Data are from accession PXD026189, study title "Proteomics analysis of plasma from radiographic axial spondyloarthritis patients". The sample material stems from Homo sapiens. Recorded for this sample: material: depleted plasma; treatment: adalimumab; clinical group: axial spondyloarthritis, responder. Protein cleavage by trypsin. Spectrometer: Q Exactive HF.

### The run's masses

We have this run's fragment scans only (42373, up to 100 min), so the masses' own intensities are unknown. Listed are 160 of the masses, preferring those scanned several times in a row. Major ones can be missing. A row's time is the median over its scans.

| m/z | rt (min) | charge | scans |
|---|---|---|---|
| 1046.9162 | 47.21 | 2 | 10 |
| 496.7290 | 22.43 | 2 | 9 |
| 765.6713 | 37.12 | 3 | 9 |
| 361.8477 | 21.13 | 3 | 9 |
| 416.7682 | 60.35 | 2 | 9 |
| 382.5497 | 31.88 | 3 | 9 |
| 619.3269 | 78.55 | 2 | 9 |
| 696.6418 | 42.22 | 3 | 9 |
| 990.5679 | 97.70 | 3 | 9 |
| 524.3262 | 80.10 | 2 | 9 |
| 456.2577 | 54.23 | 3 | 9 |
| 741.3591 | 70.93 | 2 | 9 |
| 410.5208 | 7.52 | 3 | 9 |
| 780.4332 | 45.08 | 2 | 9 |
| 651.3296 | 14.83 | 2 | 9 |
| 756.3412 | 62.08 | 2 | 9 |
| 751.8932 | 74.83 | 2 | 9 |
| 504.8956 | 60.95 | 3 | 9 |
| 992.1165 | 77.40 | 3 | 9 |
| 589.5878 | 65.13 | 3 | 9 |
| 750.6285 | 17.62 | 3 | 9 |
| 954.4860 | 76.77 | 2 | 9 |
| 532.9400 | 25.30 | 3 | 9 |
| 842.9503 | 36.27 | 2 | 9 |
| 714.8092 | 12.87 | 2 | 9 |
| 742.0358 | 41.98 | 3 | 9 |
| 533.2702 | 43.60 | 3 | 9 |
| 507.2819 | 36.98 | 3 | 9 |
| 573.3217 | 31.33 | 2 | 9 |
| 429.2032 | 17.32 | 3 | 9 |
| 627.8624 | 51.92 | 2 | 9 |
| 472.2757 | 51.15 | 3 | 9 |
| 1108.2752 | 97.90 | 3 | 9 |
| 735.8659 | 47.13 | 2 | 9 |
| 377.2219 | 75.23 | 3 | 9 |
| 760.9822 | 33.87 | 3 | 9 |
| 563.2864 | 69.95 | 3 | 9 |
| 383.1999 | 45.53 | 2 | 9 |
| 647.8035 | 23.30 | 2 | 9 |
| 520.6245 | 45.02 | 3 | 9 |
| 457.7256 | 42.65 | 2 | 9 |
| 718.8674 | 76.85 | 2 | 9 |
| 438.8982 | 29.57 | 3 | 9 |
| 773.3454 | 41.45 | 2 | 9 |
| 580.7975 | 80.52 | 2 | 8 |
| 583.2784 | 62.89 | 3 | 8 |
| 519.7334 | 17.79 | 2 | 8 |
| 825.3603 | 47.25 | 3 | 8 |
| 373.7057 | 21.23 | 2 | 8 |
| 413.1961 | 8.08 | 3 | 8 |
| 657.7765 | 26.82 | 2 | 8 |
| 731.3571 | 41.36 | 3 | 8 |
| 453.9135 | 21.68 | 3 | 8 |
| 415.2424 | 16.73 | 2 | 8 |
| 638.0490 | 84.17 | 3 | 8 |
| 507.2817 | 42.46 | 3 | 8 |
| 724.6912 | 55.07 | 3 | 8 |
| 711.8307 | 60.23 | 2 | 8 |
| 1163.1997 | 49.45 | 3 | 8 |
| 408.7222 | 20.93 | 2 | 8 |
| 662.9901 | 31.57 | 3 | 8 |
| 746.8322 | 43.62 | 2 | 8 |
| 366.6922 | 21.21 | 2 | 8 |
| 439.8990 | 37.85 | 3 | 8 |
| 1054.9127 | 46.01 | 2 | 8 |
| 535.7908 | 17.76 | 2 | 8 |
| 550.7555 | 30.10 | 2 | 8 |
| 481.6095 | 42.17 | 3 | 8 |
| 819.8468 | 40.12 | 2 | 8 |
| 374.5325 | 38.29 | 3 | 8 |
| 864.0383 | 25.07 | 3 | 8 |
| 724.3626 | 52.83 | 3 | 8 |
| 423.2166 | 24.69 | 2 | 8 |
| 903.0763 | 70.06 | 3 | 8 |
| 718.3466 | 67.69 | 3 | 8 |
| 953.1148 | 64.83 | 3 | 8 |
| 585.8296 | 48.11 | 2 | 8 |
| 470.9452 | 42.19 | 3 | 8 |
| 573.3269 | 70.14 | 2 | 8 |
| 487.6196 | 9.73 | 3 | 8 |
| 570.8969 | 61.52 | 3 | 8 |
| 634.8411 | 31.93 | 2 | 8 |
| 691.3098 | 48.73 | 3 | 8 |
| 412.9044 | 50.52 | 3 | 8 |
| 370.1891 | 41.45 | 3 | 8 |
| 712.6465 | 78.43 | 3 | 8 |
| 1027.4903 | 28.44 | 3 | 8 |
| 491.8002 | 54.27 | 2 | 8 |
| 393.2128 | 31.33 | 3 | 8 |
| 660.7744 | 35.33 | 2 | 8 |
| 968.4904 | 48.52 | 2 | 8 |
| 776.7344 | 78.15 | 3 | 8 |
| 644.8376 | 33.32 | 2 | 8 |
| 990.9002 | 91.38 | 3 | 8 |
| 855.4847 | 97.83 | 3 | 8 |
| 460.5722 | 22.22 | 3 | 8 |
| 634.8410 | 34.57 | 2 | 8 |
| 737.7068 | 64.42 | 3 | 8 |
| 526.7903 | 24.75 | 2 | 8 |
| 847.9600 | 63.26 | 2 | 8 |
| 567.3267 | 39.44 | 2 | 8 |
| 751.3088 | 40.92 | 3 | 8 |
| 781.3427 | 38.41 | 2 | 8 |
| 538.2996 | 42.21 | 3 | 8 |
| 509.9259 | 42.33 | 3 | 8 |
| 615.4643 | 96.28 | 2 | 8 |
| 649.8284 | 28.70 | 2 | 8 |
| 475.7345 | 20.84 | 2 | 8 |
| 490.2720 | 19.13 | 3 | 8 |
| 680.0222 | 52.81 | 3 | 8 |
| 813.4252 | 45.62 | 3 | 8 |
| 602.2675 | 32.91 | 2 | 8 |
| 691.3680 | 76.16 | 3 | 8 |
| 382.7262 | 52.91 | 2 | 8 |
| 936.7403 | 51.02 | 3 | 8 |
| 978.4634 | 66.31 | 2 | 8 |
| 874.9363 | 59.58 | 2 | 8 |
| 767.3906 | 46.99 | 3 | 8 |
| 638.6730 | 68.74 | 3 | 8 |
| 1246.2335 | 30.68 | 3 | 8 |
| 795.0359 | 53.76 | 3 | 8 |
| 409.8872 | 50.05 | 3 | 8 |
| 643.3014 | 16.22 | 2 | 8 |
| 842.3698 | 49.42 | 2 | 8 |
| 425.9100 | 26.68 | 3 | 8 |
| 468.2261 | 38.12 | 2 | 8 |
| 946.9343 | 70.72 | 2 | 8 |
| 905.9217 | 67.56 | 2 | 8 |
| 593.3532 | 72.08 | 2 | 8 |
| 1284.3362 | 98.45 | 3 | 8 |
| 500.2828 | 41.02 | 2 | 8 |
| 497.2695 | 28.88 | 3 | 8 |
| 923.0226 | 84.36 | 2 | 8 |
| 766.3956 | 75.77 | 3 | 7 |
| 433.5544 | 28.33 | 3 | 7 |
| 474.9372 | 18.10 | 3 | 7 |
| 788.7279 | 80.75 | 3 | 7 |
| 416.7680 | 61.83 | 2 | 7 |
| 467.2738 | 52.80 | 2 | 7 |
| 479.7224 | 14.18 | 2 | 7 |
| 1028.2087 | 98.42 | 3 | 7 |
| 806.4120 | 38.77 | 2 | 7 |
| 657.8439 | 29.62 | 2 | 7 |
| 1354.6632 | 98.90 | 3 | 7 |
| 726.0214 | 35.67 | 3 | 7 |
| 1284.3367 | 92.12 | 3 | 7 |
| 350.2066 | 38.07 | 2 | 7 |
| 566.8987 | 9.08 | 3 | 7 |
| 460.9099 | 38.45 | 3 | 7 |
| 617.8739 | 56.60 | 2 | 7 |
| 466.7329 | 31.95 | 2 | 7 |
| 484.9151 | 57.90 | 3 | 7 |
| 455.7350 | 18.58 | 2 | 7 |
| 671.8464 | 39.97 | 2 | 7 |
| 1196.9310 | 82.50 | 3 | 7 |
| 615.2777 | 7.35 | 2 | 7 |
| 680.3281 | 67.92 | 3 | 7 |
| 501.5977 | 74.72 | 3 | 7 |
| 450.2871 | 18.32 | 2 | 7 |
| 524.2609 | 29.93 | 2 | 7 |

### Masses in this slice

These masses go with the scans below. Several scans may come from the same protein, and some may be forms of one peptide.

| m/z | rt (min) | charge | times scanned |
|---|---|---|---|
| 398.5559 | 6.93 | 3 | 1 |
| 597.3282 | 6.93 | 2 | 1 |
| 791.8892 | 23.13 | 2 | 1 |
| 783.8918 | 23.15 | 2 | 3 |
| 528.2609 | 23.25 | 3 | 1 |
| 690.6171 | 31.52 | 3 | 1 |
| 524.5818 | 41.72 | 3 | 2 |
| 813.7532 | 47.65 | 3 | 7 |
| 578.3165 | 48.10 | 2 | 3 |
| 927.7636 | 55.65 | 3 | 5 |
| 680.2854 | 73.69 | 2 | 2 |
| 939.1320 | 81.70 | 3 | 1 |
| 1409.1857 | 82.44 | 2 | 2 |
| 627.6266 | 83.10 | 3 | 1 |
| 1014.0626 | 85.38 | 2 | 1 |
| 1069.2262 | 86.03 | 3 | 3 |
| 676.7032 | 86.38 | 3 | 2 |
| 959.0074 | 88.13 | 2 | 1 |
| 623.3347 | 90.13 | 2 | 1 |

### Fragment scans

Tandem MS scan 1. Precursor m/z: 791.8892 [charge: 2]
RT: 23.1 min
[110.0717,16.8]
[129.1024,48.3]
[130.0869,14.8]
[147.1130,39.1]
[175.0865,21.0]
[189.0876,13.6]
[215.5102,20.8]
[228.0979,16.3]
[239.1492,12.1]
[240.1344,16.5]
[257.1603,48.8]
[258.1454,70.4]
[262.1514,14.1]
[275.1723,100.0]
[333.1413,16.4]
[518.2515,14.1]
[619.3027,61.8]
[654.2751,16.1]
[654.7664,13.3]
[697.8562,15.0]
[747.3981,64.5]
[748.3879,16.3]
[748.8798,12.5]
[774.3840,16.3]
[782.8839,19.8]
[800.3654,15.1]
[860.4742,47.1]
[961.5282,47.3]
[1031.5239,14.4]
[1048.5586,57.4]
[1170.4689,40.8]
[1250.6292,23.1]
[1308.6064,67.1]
Peptide matches: {"STGSW[Oxidation]STLKTQDQK": 0.90}
Protein: Complement factor B (CFB, P00751)
Explained peaks: 129.1024 y1-H2O | 130.0869 y1-NH3 | 147.1130 y1 | 189.0876 b2 | 228.0979 b3-H2O | 257.1603 y2-H2O | 258.1454 y2-NH3 | 275.1723 y2 | 333.1413 b4 | 518.2515 y4 | 619.3027 y5 | 697.8562 y12(2+) | 747.3981 y6 | 748.3879 y13(2+) | 782.8839 prec-H2O(2+) | 860.4742 y7 | 961.5282 y8 | 1031.5239 y9-NH3 | 1048.5586 y9 | 1250.6292 y10 | 1308.6064 b12

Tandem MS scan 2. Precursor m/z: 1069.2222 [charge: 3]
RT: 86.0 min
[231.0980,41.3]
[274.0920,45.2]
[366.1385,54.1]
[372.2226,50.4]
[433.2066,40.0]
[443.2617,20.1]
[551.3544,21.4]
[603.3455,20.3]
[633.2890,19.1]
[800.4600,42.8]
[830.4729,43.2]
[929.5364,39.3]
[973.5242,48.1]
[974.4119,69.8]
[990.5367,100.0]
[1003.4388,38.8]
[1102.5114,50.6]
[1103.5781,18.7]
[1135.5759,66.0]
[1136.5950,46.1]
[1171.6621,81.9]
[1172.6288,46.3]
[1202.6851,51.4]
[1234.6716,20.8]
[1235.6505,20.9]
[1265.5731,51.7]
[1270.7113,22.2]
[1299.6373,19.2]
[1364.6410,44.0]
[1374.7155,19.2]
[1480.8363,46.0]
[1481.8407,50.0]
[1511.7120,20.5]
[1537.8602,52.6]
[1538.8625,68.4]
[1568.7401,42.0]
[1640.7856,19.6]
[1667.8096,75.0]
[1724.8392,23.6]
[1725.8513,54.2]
Peptide matches: {"NPREDYLDVYVFGVGPLVNQ[Deamidated]VNINALASK": 0.50, "NPREDYLDVYVFGVGPLVN[Deamidated]QVNINALASK": 0.35}
Protein: Complement factor B (CFB, P00751)
Explained peaks for the leading candidate: 603.3455 y6 | 633.2890 b10(2+) | 830.4729 y8 | 929.5364 y9 | 1003.4388 b8 | 1102.5114 b9 | 1172.6288 y11 | 1265.5731 b10 | 1364.6410 b11 | 1481.8407 y14 | 1511.7120 b12 | 1538.8625 y15 | 1568.7401 b13 | 1667.8096 b14 | 1724.8392 b15

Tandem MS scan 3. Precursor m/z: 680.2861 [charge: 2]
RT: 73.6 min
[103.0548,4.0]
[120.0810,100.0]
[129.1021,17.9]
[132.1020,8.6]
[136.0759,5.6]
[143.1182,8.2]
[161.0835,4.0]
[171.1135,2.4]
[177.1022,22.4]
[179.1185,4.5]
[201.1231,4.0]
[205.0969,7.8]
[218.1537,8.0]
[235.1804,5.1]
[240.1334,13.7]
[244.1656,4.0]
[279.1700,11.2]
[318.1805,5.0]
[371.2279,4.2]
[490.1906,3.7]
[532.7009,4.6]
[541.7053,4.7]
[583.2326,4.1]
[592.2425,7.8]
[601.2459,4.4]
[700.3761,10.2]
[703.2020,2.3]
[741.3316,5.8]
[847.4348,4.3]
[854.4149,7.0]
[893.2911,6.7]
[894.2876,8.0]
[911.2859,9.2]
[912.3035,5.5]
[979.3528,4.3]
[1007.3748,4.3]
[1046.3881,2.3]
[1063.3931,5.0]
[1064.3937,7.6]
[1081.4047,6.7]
Peptide matches: {"EKLQDEDLGFL, carrying an iron(III) ion in place of three protons (+52.911 Da) at an undetermined site": 0.40}
Protein: Complement factor B (CFB, P00751), if the peptide is right
Explained peaks: 120.0810 imm(F) | 132.1020 y1 | 143.1182 internal-LG-CO | 171.1135 internal-LG | 177.1022 internal-GF-CO | 205.0969 internal-GF | 240.1334 b2-H2O | 279.1700 y2 | 318.1805 y3-H2O | 371.2279 b3 | 893.2911 b7-H2O | 911.2859 b7 | 1063.3931 b9-H2O | 1081.4047 b9

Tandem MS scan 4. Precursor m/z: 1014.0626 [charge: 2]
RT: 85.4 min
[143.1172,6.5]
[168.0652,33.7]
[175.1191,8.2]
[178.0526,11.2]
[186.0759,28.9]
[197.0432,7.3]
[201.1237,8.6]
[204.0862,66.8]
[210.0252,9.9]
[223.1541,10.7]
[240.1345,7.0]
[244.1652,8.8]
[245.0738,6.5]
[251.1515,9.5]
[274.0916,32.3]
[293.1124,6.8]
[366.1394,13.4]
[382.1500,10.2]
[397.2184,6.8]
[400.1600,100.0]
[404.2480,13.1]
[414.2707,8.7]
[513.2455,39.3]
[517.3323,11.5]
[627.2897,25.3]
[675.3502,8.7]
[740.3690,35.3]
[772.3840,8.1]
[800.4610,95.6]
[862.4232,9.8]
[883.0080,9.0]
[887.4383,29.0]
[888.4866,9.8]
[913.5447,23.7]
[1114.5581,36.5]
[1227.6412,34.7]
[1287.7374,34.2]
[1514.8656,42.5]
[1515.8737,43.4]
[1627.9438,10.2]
Peptide matches: {"DFHINLFQVLPWLKEK": 0.99}
Protein: Complement factor B (CFB, P00751)
Explained peaks: 223.1541 internal-HI-CO | 251.1515 internal-HI | 382.1500 b3-H2O | 397.2184 internal-LPW | 400.1600 b3 | 404.2480 y3 | 513.2455 b4 | 517.3323 y4 | 627.2897 b5 | 740.3690 b6 | 800.4610 y6 | 883.0080 y14(2+) | 887.4383 b7 | 913.5447 y7 | 1114.5581 b9 | 1227.6412 b10 | 1287.7374 y10 | 1514.8656 y12 | 1515.8737 y12 M+1 | 1627.9438 y13

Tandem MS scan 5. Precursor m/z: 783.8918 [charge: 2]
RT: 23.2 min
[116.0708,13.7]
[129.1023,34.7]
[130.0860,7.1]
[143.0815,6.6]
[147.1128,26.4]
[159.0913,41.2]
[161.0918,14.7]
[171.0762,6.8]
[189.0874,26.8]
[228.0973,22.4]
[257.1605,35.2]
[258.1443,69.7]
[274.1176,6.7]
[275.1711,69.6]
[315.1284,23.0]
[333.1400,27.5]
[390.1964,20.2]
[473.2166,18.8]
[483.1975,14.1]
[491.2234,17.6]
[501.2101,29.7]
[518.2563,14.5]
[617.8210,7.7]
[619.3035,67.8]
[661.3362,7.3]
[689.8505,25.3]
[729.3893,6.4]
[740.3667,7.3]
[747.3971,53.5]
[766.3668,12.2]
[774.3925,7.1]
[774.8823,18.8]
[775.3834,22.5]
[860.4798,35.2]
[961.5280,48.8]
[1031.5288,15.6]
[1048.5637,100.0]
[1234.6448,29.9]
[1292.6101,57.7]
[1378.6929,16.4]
Compared with scan 1, the neutral mass is about 15.99 Da lighter. Recurring here: scan 1's y1, y2, y4, y5, y6, y7, y8 and y9. Moved by the same mass, divided by the ion's charge: that scan's b12 to 1292.6101, y10 to 1234.6448, y12(2+) to 689.8505.
Peptide matches: {"STGSWSTLKTQDQK": 0.99}
Protein: Complement factor B (CFB, P00751)
Explained peaks: 129.1023 y1-H2O | 130.0860 y1-NH3 | 147.1128 y1 | 159.0913 imm(W) | 161.0918 a2 | 171.0762 b2-H2O | 189.0874 b2 | 228.0973 b3-H2O | 257.1605 y2-H2O | 258.1443 y2-NH3 | 274.1176 internal-SW | 275.1711 y2 | 315.1284 b4-H2O | 333.1400 b4 | 390.1964 y3 | 501.2101 b5-H2O | 518.2563 y4 | 617.8210 y10(2+) | 619.3035 y5 | 661.3362 y11(2+) | 689.8505 y12(2+) | 729.3893 y6-H2O | 740.3667 y13(2+) | 747.3971 y6 | 774.8823 prec-H2O(2+) | 775.3834 prec-NH3(2+) | 860.4798 y7 | 961.5280 y8 | 1048.5637 y9 | 1234.6448 y10 | 1292.6101 b12 | 1378.6929 y12

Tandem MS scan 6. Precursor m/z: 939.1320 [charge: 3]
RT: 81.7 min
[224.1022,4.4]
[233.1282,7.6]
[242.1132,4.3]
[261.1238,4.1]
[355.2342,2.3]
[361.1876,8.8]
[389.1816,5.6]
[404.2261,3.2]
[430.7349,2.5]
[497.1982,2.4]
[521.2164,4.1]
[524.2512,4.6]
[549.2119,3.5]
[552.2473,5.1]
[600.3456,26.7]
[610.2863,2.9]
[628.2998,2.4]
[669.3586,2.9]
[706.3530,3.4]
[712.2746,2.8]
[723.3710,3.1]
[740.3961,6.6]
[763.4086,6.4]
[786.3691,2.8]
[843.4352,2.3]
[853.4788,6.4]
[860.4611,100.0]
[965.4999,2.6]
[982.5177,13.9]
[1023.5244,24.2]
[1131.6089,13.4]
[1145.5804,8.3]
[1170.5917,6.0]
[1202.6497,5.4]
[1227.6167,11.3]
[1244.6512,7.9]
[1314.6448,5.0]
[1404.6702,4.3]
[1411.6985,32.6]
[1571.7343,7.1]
Peptide matches: {"LLQEGQALEYVC[Carbamidomethyl]PSGFYPYPVQTR": 0.99}
Protein: Complement factor B (CFB, P00751)
Explained peaks: 224.1022 internal-PSG-H2O | 233.1282 internal-YP-CO | 242.1132 internal-PSG | 261.1238 internal-YP | 355.2342 b3 | 389.1816 internal-PSGF | 404.2261 y3 | 430.7349 y7(2+) | 552.2473 internal-PSGFY | 600.3456 y5 | 669.3586 b6 | 706.3530 y12(2+) | 723.3710 b7-NH3 | 740.3961 b7 | 763.4086 y6 | 786.3691 y13(2+) | 843.4352 y7-NH3 | 853.4788 b8 | 860.4611 y7 | 965.4999 b9-NH3 | 982.5177 b9 | 1023.5244 y8 | 1145.5804 b10 | 1170.5917 y9 | 1227.6167 y10 | 1244.6512 b11 | 1314.6448 y11 | 1404.6702 b12 | 1411.6985 y12 | 1571.7343 y13

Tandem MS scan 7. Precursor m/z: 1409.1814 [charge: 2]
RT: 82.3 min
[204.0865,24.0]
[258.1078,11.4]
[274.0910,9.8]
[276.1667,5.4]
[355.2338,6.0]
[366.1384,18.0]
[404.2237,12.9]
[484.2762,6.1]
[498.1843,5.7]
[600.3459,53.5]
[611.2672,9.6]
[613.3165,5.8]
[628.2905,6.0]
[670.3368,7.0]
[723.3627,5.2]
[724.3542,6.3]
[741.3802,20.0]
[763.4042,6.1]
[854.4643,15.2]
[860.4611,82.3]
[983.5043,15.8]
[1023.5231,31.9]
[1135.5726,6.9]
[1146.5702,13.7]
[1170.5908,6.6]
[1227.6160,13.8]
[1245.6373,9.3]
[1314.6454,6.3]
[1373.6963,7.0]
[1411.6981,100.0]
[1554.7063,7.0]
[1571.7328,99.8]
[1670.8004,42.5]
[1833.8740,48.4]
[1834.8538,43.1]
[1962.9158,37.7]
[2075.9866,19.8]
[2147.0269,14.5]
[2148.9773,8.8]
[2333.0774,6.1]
Peptide matches: {"LLQEGQ[Deamidated]ALEYVC[Carbamidomethyl]PSGFYPYPVQTR picked at isotope +1": 0.90}
Protein: Complement factor B (CFB, P00751)
Explained peaks: 258.1078 internal-QE | 276.1667 y2 | 355.2338 b3 | 404.2237 y3 | 484.2762 b4 | 600.3459 y5 | 670.3368 b6 | 723.3627 b7-H2O | 724.3542 b7-NH3 | 741.3802 b7 | 763.4042 y6 | 854.4643 b8 | 860.4611 y7 | 983.5043 b9 | 1023.5231 y8 | 1146.5702 b10 | 1170.5908 y9 | 1227.6160 y10 | 1245.6373 b11 | 1314.6454 y11 | 1411.6981 y12 | 1554.7063 y13-NH3 | 1571.7328 y13 | 1670.8004 y14 | 1833.8740 y15 | 1962.9158 y16 | 2075.9866 y17 | 2147.0269 y18 | 2333.0774 y20

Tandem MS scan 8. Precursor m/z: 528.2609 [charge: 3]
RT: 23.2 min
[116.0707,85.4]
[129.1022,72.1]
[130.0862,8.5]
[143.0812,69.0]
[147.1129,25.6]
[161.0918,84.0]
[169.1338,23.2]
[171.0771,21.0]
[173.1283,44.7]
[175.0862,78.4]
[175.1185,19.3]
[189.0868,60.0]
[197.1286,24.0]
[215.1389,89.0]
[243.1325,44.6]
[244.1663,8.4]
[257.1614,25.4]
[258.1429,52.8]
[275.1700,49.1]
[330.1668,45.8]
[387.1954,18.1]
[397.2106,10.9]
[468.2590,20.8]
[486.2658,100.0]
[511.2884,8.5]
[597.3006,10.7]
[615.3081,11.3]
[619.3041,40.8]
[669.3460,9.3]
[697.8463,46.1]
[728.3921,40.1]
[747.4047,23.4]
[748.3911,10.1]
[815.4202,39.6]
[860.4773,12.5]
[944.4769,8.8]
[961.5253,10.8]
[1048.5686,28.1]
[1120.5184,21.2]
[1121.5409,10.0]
Same neutral mass as scan 1, in a different charge state and at about the same time. Recurring here: that scan's y1, y2, y5, y6, y7, y8, y9 and y12(2+).
Peptide matches: {"STGSW[Oxidation]STLKTQDQK": 0.70}
Protein: Complement factor B (CFB, P00751), if the peptide is right
Explained peaks: 129.1022 y1-H2O | 130.0862 y1-NH3 | 147.1129 y1 | 161.0918 a2 | 171.0771 b2-H2O | 189.0868 b2 | 257.1614 y2-H2O | 258.1429 y2-NH3 | 275.1700 y2 | 597.3006 b11(2+) | 619.3041 y5 | 669.3460 y11(2+) | 697.8463 y12(2+) | 747.4047 y6 | 860.4773 y7 | 961.5253 y8 | 1048.5686 y9

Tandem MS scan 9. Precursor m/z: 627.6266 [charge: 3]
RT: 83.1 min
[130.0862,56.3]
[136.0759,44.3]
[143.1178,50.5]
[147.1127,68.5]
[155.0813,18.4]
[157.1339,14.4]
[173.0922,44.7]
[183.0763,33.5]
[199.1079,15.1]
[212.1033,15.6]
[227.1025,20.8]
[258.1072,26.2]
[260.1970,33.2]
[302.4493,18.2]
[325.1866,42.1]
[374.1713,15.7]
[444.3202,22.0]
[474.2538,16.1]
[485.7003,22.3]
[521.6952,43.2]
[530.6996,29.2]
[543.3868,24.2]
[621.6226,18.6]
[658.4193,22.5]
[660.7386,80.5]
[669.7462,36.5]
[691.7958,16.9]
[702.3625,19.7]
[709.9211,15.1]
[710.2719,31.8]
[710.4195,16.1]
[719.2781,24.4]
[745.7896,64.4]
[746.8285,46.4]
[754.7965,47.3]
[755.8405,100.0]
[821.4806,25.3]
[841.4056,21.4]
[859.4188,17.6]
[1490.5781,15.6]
Peptide matches: {"EAGIPEFYDYDVALIK plus a calcium ion in place of two protons (+37.947 Da), site not determined": 0.90}
Protein: Complement factor B (CFB, P00751)
Explained peaks: 130.0862 y1-NH3 | 136.0759 imm(Y) | 147.1127 y1 | 173.0922 a2 | 183.0763 b2-H2O | 258.1072 b3 | 260.1970 y2 | 444.3202 y4 | 543.3868 y5 | 621.6226 prec-H2O(3+) | 658.4193 y6 | 746.8285 y12-H2O(2+) | 755.8405 y12(2+) | 821.4806 y7 | 1490.5781 b13-H2O

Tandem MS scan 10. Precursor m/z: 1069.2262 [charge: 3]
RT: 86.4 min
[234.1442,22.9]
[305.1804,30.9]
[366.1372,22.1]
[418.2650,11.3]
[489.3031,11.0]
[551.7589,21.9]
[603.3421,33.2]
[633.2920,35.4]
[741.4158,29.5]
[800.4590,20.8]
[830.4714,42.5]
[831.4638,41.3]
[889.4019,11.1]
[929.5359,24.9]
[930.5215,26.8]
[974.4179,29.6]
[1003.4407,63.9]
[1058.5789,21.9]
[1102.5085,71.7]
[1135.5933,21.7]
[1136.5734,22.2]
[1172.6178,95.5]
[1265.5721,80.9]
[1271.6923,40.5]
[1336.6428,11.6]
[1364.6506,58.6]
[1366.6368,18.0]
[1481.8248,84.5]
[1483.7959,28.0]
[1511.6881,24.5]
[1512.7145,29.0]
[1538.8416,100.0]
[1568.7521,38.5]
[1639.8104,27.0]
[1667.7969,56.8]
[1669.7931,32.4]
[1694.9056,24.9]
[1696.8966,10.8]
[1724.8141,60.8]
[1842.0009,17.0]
Peptide matches: {"NPREDYLDVYVFGVGPLVNQ[Deamidated]VNINALASK": 0.75, "NPREDYLDVYVFGVGPLVNQVN[Deamidated]INALASK": 0.15}
Protein: Complement factor B (CFB, P00751)
Explained peaks for the leading candidate: 234.1442 y2 | 305.1804 y3 | 418.2650 y4 | 489.3031 y5 | 551.7589 b9(2+) | 603.3421 y6 | 633.2920 b10(2+) | 741.4158 y14(2+) | 830.4714 y8 | 929.5359 y9 | 1003.4407 b8 | 1058.5789 y10 | 1102.5085 b9 | 1172.6178 y11 | 1265.5721 b10 | 1271.6923 y12 | 1336.6428 a11 | 1364.6506 b11 | 1481.8248 y14 | 1511.6881 b12 | 1538.8416 y15 | 1568.7521 b13 | 1639.8104 a14 | 1667.7969 b14 | 1724.8141 b15 | 1842.0009 y18

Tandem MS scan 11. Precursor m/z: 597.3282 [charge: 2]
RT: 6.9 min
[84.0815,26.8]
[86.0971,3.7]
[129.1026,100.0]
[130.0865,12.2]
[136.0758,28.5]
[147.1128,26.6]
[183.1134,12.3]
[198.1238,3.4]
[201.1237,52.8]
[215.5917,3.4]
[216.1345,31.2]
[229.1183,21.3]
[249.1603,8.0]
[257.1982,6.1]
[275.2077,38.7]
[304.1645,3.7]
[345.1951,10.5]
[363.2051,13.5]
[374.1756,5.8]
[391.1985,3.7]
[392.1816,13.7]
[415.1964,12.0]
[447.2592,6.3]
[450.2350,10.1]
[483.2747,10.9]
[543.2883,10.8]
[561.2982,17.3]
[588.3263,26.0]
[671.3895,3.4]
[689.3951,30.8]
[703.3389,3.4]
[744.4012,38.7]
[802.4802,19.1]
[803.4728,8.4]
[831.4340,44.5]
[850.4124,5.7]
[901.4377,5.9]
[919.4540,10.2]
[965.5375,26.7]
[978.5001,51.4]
Peptide matches: {"EVYIKNGDKK": 0.99}
Protein: Complement factor B (CFB, P00751)
Explained peaks: 84.0815 imm(K-NH3) | 86.0971 imm(L/I) | 129.1026 y1-H2O | 130.0865 y1-NH3 | 136.0758 imm(Y) | 147.1128 y1 | 201.1237 a2 | 229.1183 b2 | 257.1982 y2-H2O | 275.2077 y2 | 374.1756 b3-H2O | 392.1816 b3 | 415.1964 internal-KNGD | 447.2592 y4 | 483.2747 y8(2+) | 543.2883 y5-H2O | 561.2982 y5 | 588.3263 prec-H2O(2+) | 671.3895 y6-H2O | 689.3951 y6 | 802.4802 y7 | 901.4377 b8-H2O | 919.4540 b8 | 965.5375 y8

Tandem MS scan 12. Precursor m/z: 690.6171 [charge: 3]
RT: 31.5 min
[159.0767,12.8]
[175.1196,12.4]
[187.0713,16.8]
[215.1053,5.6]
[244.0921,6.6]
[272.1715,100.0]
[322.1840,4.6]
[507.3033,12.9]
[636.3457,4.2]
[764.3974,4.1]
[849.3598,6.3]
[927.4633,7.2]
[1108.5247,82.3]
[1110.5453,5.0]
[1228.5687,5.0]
Peptide matches: {"ADGESC[Carbamidomethyl]SASM[Oxidation]MYQEGKFR": 0.55, "ADGESC[Carbamidomethyl]SASMM[Oxidation]YQEGKFR": 0.45}
Protein: Antithrombin-III (SERPINC1, P01008)
Explained peaks for the leading candidate: 159.0767 a2 | 175.1196 y1 | 187.0713 b2 | 244.0921 b3 | 322.1840 y2 | 507.3033 y4 | 636.3457 y5 | 764.3974 y6 | 849.3598 y14(2+) | 927.4633 y7 | 1228.5687 y10-CH4SO

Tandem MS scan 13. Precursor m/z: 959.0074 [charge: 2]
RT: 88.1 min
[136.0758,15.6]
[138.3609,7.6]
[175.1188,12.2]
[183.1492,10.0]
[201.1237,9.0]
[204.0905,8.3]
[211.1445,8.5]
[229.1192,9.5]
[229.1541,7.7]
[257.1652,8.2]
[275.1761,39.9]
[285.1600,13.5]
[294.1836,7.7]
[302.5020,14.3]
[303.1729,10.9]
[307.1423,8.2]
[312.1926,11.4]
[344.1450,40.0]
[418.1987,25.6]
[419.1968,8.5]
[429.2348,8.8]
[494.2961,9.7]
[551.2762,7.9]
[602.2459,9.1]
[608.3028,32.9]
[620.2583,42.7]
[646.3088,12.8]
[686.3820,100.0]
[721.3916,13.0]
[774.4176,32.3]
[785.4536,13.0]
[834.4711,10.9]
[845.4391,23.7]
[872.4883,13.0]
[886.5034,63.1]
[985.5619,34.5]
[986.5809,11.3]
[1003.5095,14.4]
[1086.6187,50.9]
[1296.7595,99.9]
Peptide matches: no reliable match

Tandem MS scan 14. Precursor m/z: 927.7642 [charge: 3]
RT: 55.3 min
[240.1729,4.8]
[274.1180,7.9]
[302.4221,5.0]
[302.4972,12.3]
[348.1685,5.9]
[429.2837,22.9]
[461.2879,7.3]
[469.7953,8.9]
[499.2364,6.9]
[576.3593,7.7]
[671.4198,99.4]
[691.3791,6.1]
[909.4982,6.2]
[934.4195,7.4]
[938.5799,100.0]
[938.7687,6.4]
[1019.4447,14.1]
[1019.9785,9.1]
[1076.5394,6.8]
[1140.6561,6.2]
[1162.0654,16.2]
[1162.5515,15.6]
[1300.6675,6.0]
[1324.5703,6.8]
Peptide matches: {"WSGQTAIC[Carbamidomethyl]DNGAGYC[Carbamidomethyl]SN[Deamidated]PGIPIGTRK": 0.80, "WSGQTAIC[Carbamidomethyl]DN[Deamidated]GAGYC[Carbamidomethyl]SNPGIPIGTRK": 0.10}
Protein: Complement factor B (CFB, P00751)
Explained peaks for the leading candidate: 274.1180 b2 | 461.2879 y4 | 469.7953 y9(2+) | 671.4198 y6 | 938.5799 y9 | 1019.4447 b9 | 1140.6561 y11 | 1162.0654 y22(2+) | 1300.6675 y12

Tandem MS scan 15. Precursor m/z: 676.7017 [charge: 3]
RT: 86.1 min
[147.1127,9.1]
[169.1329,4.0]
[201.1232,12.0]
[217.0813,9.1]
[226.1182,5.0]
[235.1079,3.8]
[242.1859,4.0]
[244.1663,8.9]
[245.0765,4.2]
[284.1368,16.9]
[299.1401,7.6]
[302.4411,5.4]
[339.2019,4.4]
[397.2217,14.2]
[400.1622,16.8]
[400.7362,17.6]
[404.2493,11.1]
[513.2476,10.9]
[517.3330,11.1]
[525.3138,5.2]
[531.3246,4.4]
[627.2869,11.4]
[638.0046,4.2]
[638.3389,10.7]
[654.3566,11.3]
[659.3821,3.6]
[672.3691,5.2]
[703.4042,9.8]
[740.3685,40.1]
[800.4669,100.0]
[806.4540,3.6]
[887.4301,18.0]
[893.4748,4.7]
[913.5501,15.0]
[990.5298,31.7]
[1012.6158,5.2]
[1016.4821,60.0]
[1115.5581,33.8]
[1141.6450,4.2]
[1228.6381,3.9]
Relative to scan 4, this peptide measures about 0.97 Da heavier. Shared peaks include scan 4's b4, b5, b6, b7, y3, y4, y6 and y7. Moved by the same mass: scan 4's b10 to 1228.6381.
Peptide matches: {"DFHINLFQ[Deamidated]VLPWLKEK": 0.99}
Protein: Complement factor B (CFB, P00751)
Explained peaks: 147.1127 y1 | 235.1079 a2 | 242.1859 internal-LK | 284.1368 internal-PW | 397.2217 internal-LPW | 400.1622 b3 | 400.7362 y6(2+) | 404.2493 y3 | 513.2476 b4 | 517.3330 y4 | 525.3138 internal-PWLK | 627.2869 b5 | 654.3566 internal-PWLKE | 703.4042 y5 | 740.3685 b6 | 800.4669 y6 | 806.4540 y13-NH3(2+) | 887.4301 b7 | 913.5501 y7 | 1012.6158 y8 | 1016.4821 b8 | 1115.5581 b9 | 1141.6450 y9 | 1228.6381 b10

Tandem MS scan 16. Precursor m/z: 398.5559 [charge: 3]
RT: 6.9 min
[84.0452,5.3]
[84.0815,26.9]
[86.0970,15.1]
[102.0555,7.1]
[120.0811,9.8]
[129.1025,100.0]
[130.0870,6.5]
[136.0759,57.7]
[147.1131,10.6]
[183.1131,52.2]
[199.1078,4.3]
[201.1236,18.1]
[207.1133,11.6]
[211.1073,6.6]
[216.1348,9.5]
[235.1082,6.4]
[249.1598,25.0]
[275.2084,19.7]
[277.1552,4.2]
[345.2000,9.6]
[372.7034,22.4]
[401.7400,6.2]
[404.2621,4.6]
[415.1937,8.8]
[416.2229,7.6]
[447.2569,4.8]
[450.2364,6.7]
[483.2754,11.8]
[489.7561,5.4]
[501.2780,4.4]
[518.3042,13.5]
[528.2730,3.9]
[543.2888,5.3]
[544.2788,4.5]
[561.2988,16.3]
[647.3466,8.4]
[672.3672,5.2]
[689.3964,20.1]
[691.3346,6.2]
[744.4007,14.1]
The same neutral mass as scan 11, in a different charge state and at about the same time. Recurring here: that scan's y1, y2, y4, y5, y6 and y8(2+).
Peptide matches: {"EVYIKNGDKK": 0.99}
Protein: Complement factor B (CFB, P00751)
Explained peaks: 84.0452 imm(E-H2O) | 84.0815 imm(K-NH3) | 86.0970 imm(L/I) | 102.0555 a1 | 129.1025 y1-H2O | 130.0870 y1-NH3 | 136.0759 imm(Y) | 147.1131 y1 | 201.1236 a2 | 211.1073 b2-H2O | 275.2084 y2 | 345.2000 y6(2+) | 401.7400 y7(2+) | 415.1937 internal-KNGD | 447.2569 y4 | 483.2754 y8(2+) | 543.2888 y5-H2O | 544.2788 y5-NH3 | 561.2988 y5 | 672.3672 y6-NH3 | 689.3964 y6

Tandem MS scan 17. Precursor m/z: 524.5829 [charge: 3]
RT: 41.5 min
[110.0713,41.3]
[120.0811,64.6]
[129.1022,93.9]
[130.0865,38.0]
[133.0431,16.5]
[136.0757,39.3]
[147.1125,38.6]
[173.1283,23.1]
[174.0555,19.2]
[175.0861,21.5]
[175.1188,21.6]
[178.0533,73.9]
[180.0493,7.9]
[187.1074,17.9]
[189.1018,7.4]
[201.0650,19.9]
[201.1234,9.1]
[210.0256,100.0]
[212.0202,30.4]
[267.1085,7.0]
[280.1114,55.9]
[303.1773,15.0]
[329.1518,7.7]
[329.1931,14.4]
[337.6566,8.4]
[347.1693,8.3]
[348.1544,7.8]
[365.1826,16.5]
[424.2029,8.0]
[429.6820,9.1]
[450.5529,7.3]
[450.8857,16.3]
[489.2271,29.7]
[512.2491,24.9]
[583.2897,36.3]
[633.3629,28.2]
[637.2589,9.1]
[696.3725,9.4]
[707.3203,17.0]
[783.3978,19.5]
Peptide matches: {"C[Carbamidomethyl]FKEHSSLAFW[Dioxidation]K": 0.90}
Protein: Beta-2-glycoprotein 1 (APOH, P02749)
Explained peaks: 110.0713 imm(H) | 120.0811 imm(F) | 129.1022 y1-H2O | 130.0865 y1-NH3 | 133.0431 a1 | 147.1125 y1 | 280.1114 a2 | 347.1693 y2-H2O | 348.1544 y2-NH3 | 365.1826 y2 | 429.6820 b7-H2O(2+) | 512.2491 y3 | 583.2897 y4 | 696.3725 y5 | 783.3978 y6

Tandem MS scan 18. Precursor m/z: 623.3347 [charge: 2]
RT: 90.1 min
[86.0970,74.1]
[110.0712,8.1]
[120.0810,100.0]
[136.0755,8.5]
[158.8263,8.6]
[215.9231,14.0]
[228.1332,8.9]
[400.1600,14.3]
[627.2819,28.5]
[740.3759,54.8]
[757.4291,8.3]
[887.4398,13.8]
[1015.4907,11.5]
Relative to scan 4, this peptide measures about 781.46 Da lighter. Shared peaks include scan 4's b3, b5, b6 and b7.
Peptide matches: {"DFHINLFQVL": 0.99}
Protein: Complement factor B (CFB, P00751)
Explained peaks: 86.0970 imm(L/I) | 110.0712 imm(H) | 120.0810 imm(F) | 228.1332 internal-IN | 400.1600 b3 | 627.2819 b5 | 740.3759 b6 | 887.4398 b7 | 1015.4907 b8

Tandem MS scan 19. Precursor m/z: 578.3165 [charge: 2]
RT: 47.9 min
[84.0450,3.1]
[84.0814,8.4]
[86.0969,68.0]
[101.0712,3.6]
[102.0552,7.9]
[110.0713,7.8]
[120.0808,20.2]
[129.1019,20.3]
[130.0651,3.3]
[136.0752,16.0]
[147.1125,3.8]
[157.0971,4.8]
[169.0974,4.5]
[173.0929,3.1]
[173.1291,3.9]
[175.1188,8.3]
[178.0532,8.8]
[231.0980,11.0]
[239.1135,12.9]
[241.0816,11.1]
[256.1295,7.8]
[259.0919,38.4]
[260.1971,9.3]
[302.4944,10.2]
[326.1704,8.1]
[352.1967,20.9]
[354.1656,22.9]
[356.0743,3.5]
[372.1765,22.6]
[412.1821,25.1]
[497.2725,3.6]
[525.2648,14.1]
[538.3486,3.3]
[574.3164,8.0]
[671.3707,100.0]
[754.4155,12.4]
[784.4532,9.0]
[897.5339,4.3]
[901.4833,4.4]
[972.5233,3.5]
Peptide matches: {"EELLPAQDIK": 0.99}
Protein: Complement factor B (CFB, P00751)
Explained peaks: 84.0450 imm(E-H2O) | 84.0814 imm(K-NH3) | 86.0969 imm(L/I) | 101.0712 imm(Q) | 102.0552 a1 | 129.1019 y1-H2O | 147.1125 y1 | 169.0974 internal-PA | 231.0980 a2 | 241.0816 b2-H2O | 259.0919 b2 | 260.1971 y2 | 354.1656 b3-H2O | 372.1765 b3 | 412.1821 internal-PAQD | 525.2648 internal-PAQDI | 574.3164 y5 | 671.3707 y6 | 784.4532 y7 | 897.5339 y8

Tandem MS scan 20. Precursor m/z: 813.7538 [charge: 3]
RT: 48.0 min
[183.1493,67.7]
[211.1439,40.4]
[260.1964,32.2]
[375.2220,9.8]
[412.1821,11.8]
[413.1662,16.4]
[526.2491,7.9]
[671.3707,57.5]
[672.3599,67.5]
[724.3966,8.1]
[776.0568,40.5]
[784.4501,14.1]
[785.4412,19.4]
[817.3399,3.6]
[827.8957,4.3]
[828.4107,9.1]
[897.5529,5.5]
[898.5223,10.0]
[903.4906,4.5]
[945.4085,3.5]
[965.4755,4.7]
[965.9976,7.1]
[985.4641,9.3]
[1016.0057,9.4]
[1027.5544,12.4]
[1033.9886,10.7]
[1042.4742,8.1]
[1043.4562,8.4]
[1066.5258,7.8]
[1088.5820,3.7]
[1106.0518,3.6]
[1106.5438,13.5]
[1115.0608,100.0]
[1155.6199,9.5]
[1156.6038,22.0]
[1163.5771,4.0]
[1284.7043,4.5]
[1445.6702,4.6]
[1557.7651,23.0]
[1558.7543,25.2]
Peptide matches: {"LPPTTTC[Carbamidomethyl]QQQKEELLPAQ[Deamidated]DIK": 0.85}
Protein: Complement factor B (CFB, P00751)
Explained peaks: 183.1493 a2 | 211.1439 b2 | 260.1964 y2 | 375.2220 y3 | 413.1662 internal-PAQ[Deamidated]D | 526.2491 internal-PAQ[Deamidated]DI | 672.3599 y6 | 776.0568 y20(3+) | 785.4412 y7 | 827.8957 b14(2+) | 898.5223 y8 | 965.4755 y16(2+) | 1016.0057 y17(2+) | 1027.5544 y9 | 1066.5258 y18(2+) | 1106.0518 y19-H2O(2+) | 1106.5438 y19-NH3(2+) | 1115.0608 y19(2+) | 1156.6038 y10 | 1163.5771 y20(2+) | 1284.7043 y11

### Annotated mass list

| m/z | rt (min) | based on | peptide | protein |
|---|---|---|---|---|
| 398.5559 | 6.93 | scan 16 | EVYIKNGDKK | CFB |
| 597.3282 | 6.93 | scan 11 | EVYIKNGDKK | CFB |
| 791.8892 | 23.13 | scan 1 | STGSW[Oxidation]STLKTQDQK | CFB |
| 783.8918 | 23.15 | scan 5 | STGSWSTLKTQDQK | CFB |
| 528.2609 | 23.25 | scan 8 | STGSW[Oxidation]STLKTQDQK (uncertain) | CFB, if the peptide is right |
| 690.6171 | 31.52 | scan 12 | ADGESC[Carbamidomethyl]SASM[Oxidation]MYQEGKFR (site uncertain) | SERPINC1 |
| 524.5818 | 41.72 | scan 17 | C[Carbamidomethyl]FKEHSSLAFW[Dioxidation]K | APOH |
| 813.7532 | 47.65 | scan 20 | LPPTTTC[Carbamidomethyl]QQQKEELLPAQ[Deamidated]DIK | CFB |
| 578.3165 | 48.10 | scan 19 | EELLPAQDIK | CFB |
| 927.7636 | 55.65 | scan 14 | WSGQTAIC[Carbamidomethyl]DNGAGYC[Carbamidomethyl]SN[Deamidated]PGIPIGTRK (site uncertain) | CFB |
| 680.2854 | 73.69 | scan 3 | EKLQDEDLGFL + an iron(III) ion in place of three protons (+52.911 Da) (site open) (only a guess) | CFB, if the peptide is right |
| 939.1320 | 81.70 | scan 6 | LLQEGQALEYVC[Carbamidomethyl]PSGFYPYPVQTR | CFB |
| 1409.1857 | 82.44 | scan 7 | LLQEGQ[Deamidated]ALEYVC[Carbamidomethyl]PSGFYPYPVQTR picked at isotope +1 | CFB |
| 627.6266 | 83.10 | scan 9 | EAGIPEFYDYDVALIK, carrying a calcium ion in place of two protons (+37.947 Da) at an undetermined site | CFB |
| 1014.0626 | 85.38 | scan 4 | DFHINLFQVLPWLKEK | CFB |
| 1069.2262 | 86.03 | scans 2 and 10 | NPREDYLDVYVFGVGPLVNQ[Deamidated]VNINALASK (site uncertain) | CFB |
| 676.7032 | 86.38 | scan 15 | DFHINLFQ[Deamidated]VLPWLKEK | CFB |
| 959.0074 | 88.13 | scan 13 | unknown | - |
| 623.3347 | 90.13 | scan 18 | DFHINLFQVL | CFB |

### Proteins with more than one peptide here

- Scans 1, 2, 4, 5, 6, 7, 9, 10, 11, 14, 15, 16, 18, 19 and 20: 10 peptides of Complement factor B (CFB, P00751). These scans cover residues 51-74, 78-91, 151-176, 417-445, 566-581, 609-629, 644-653 and 740-755 of its 764 residues. Scans 3 and 8 may belong here too.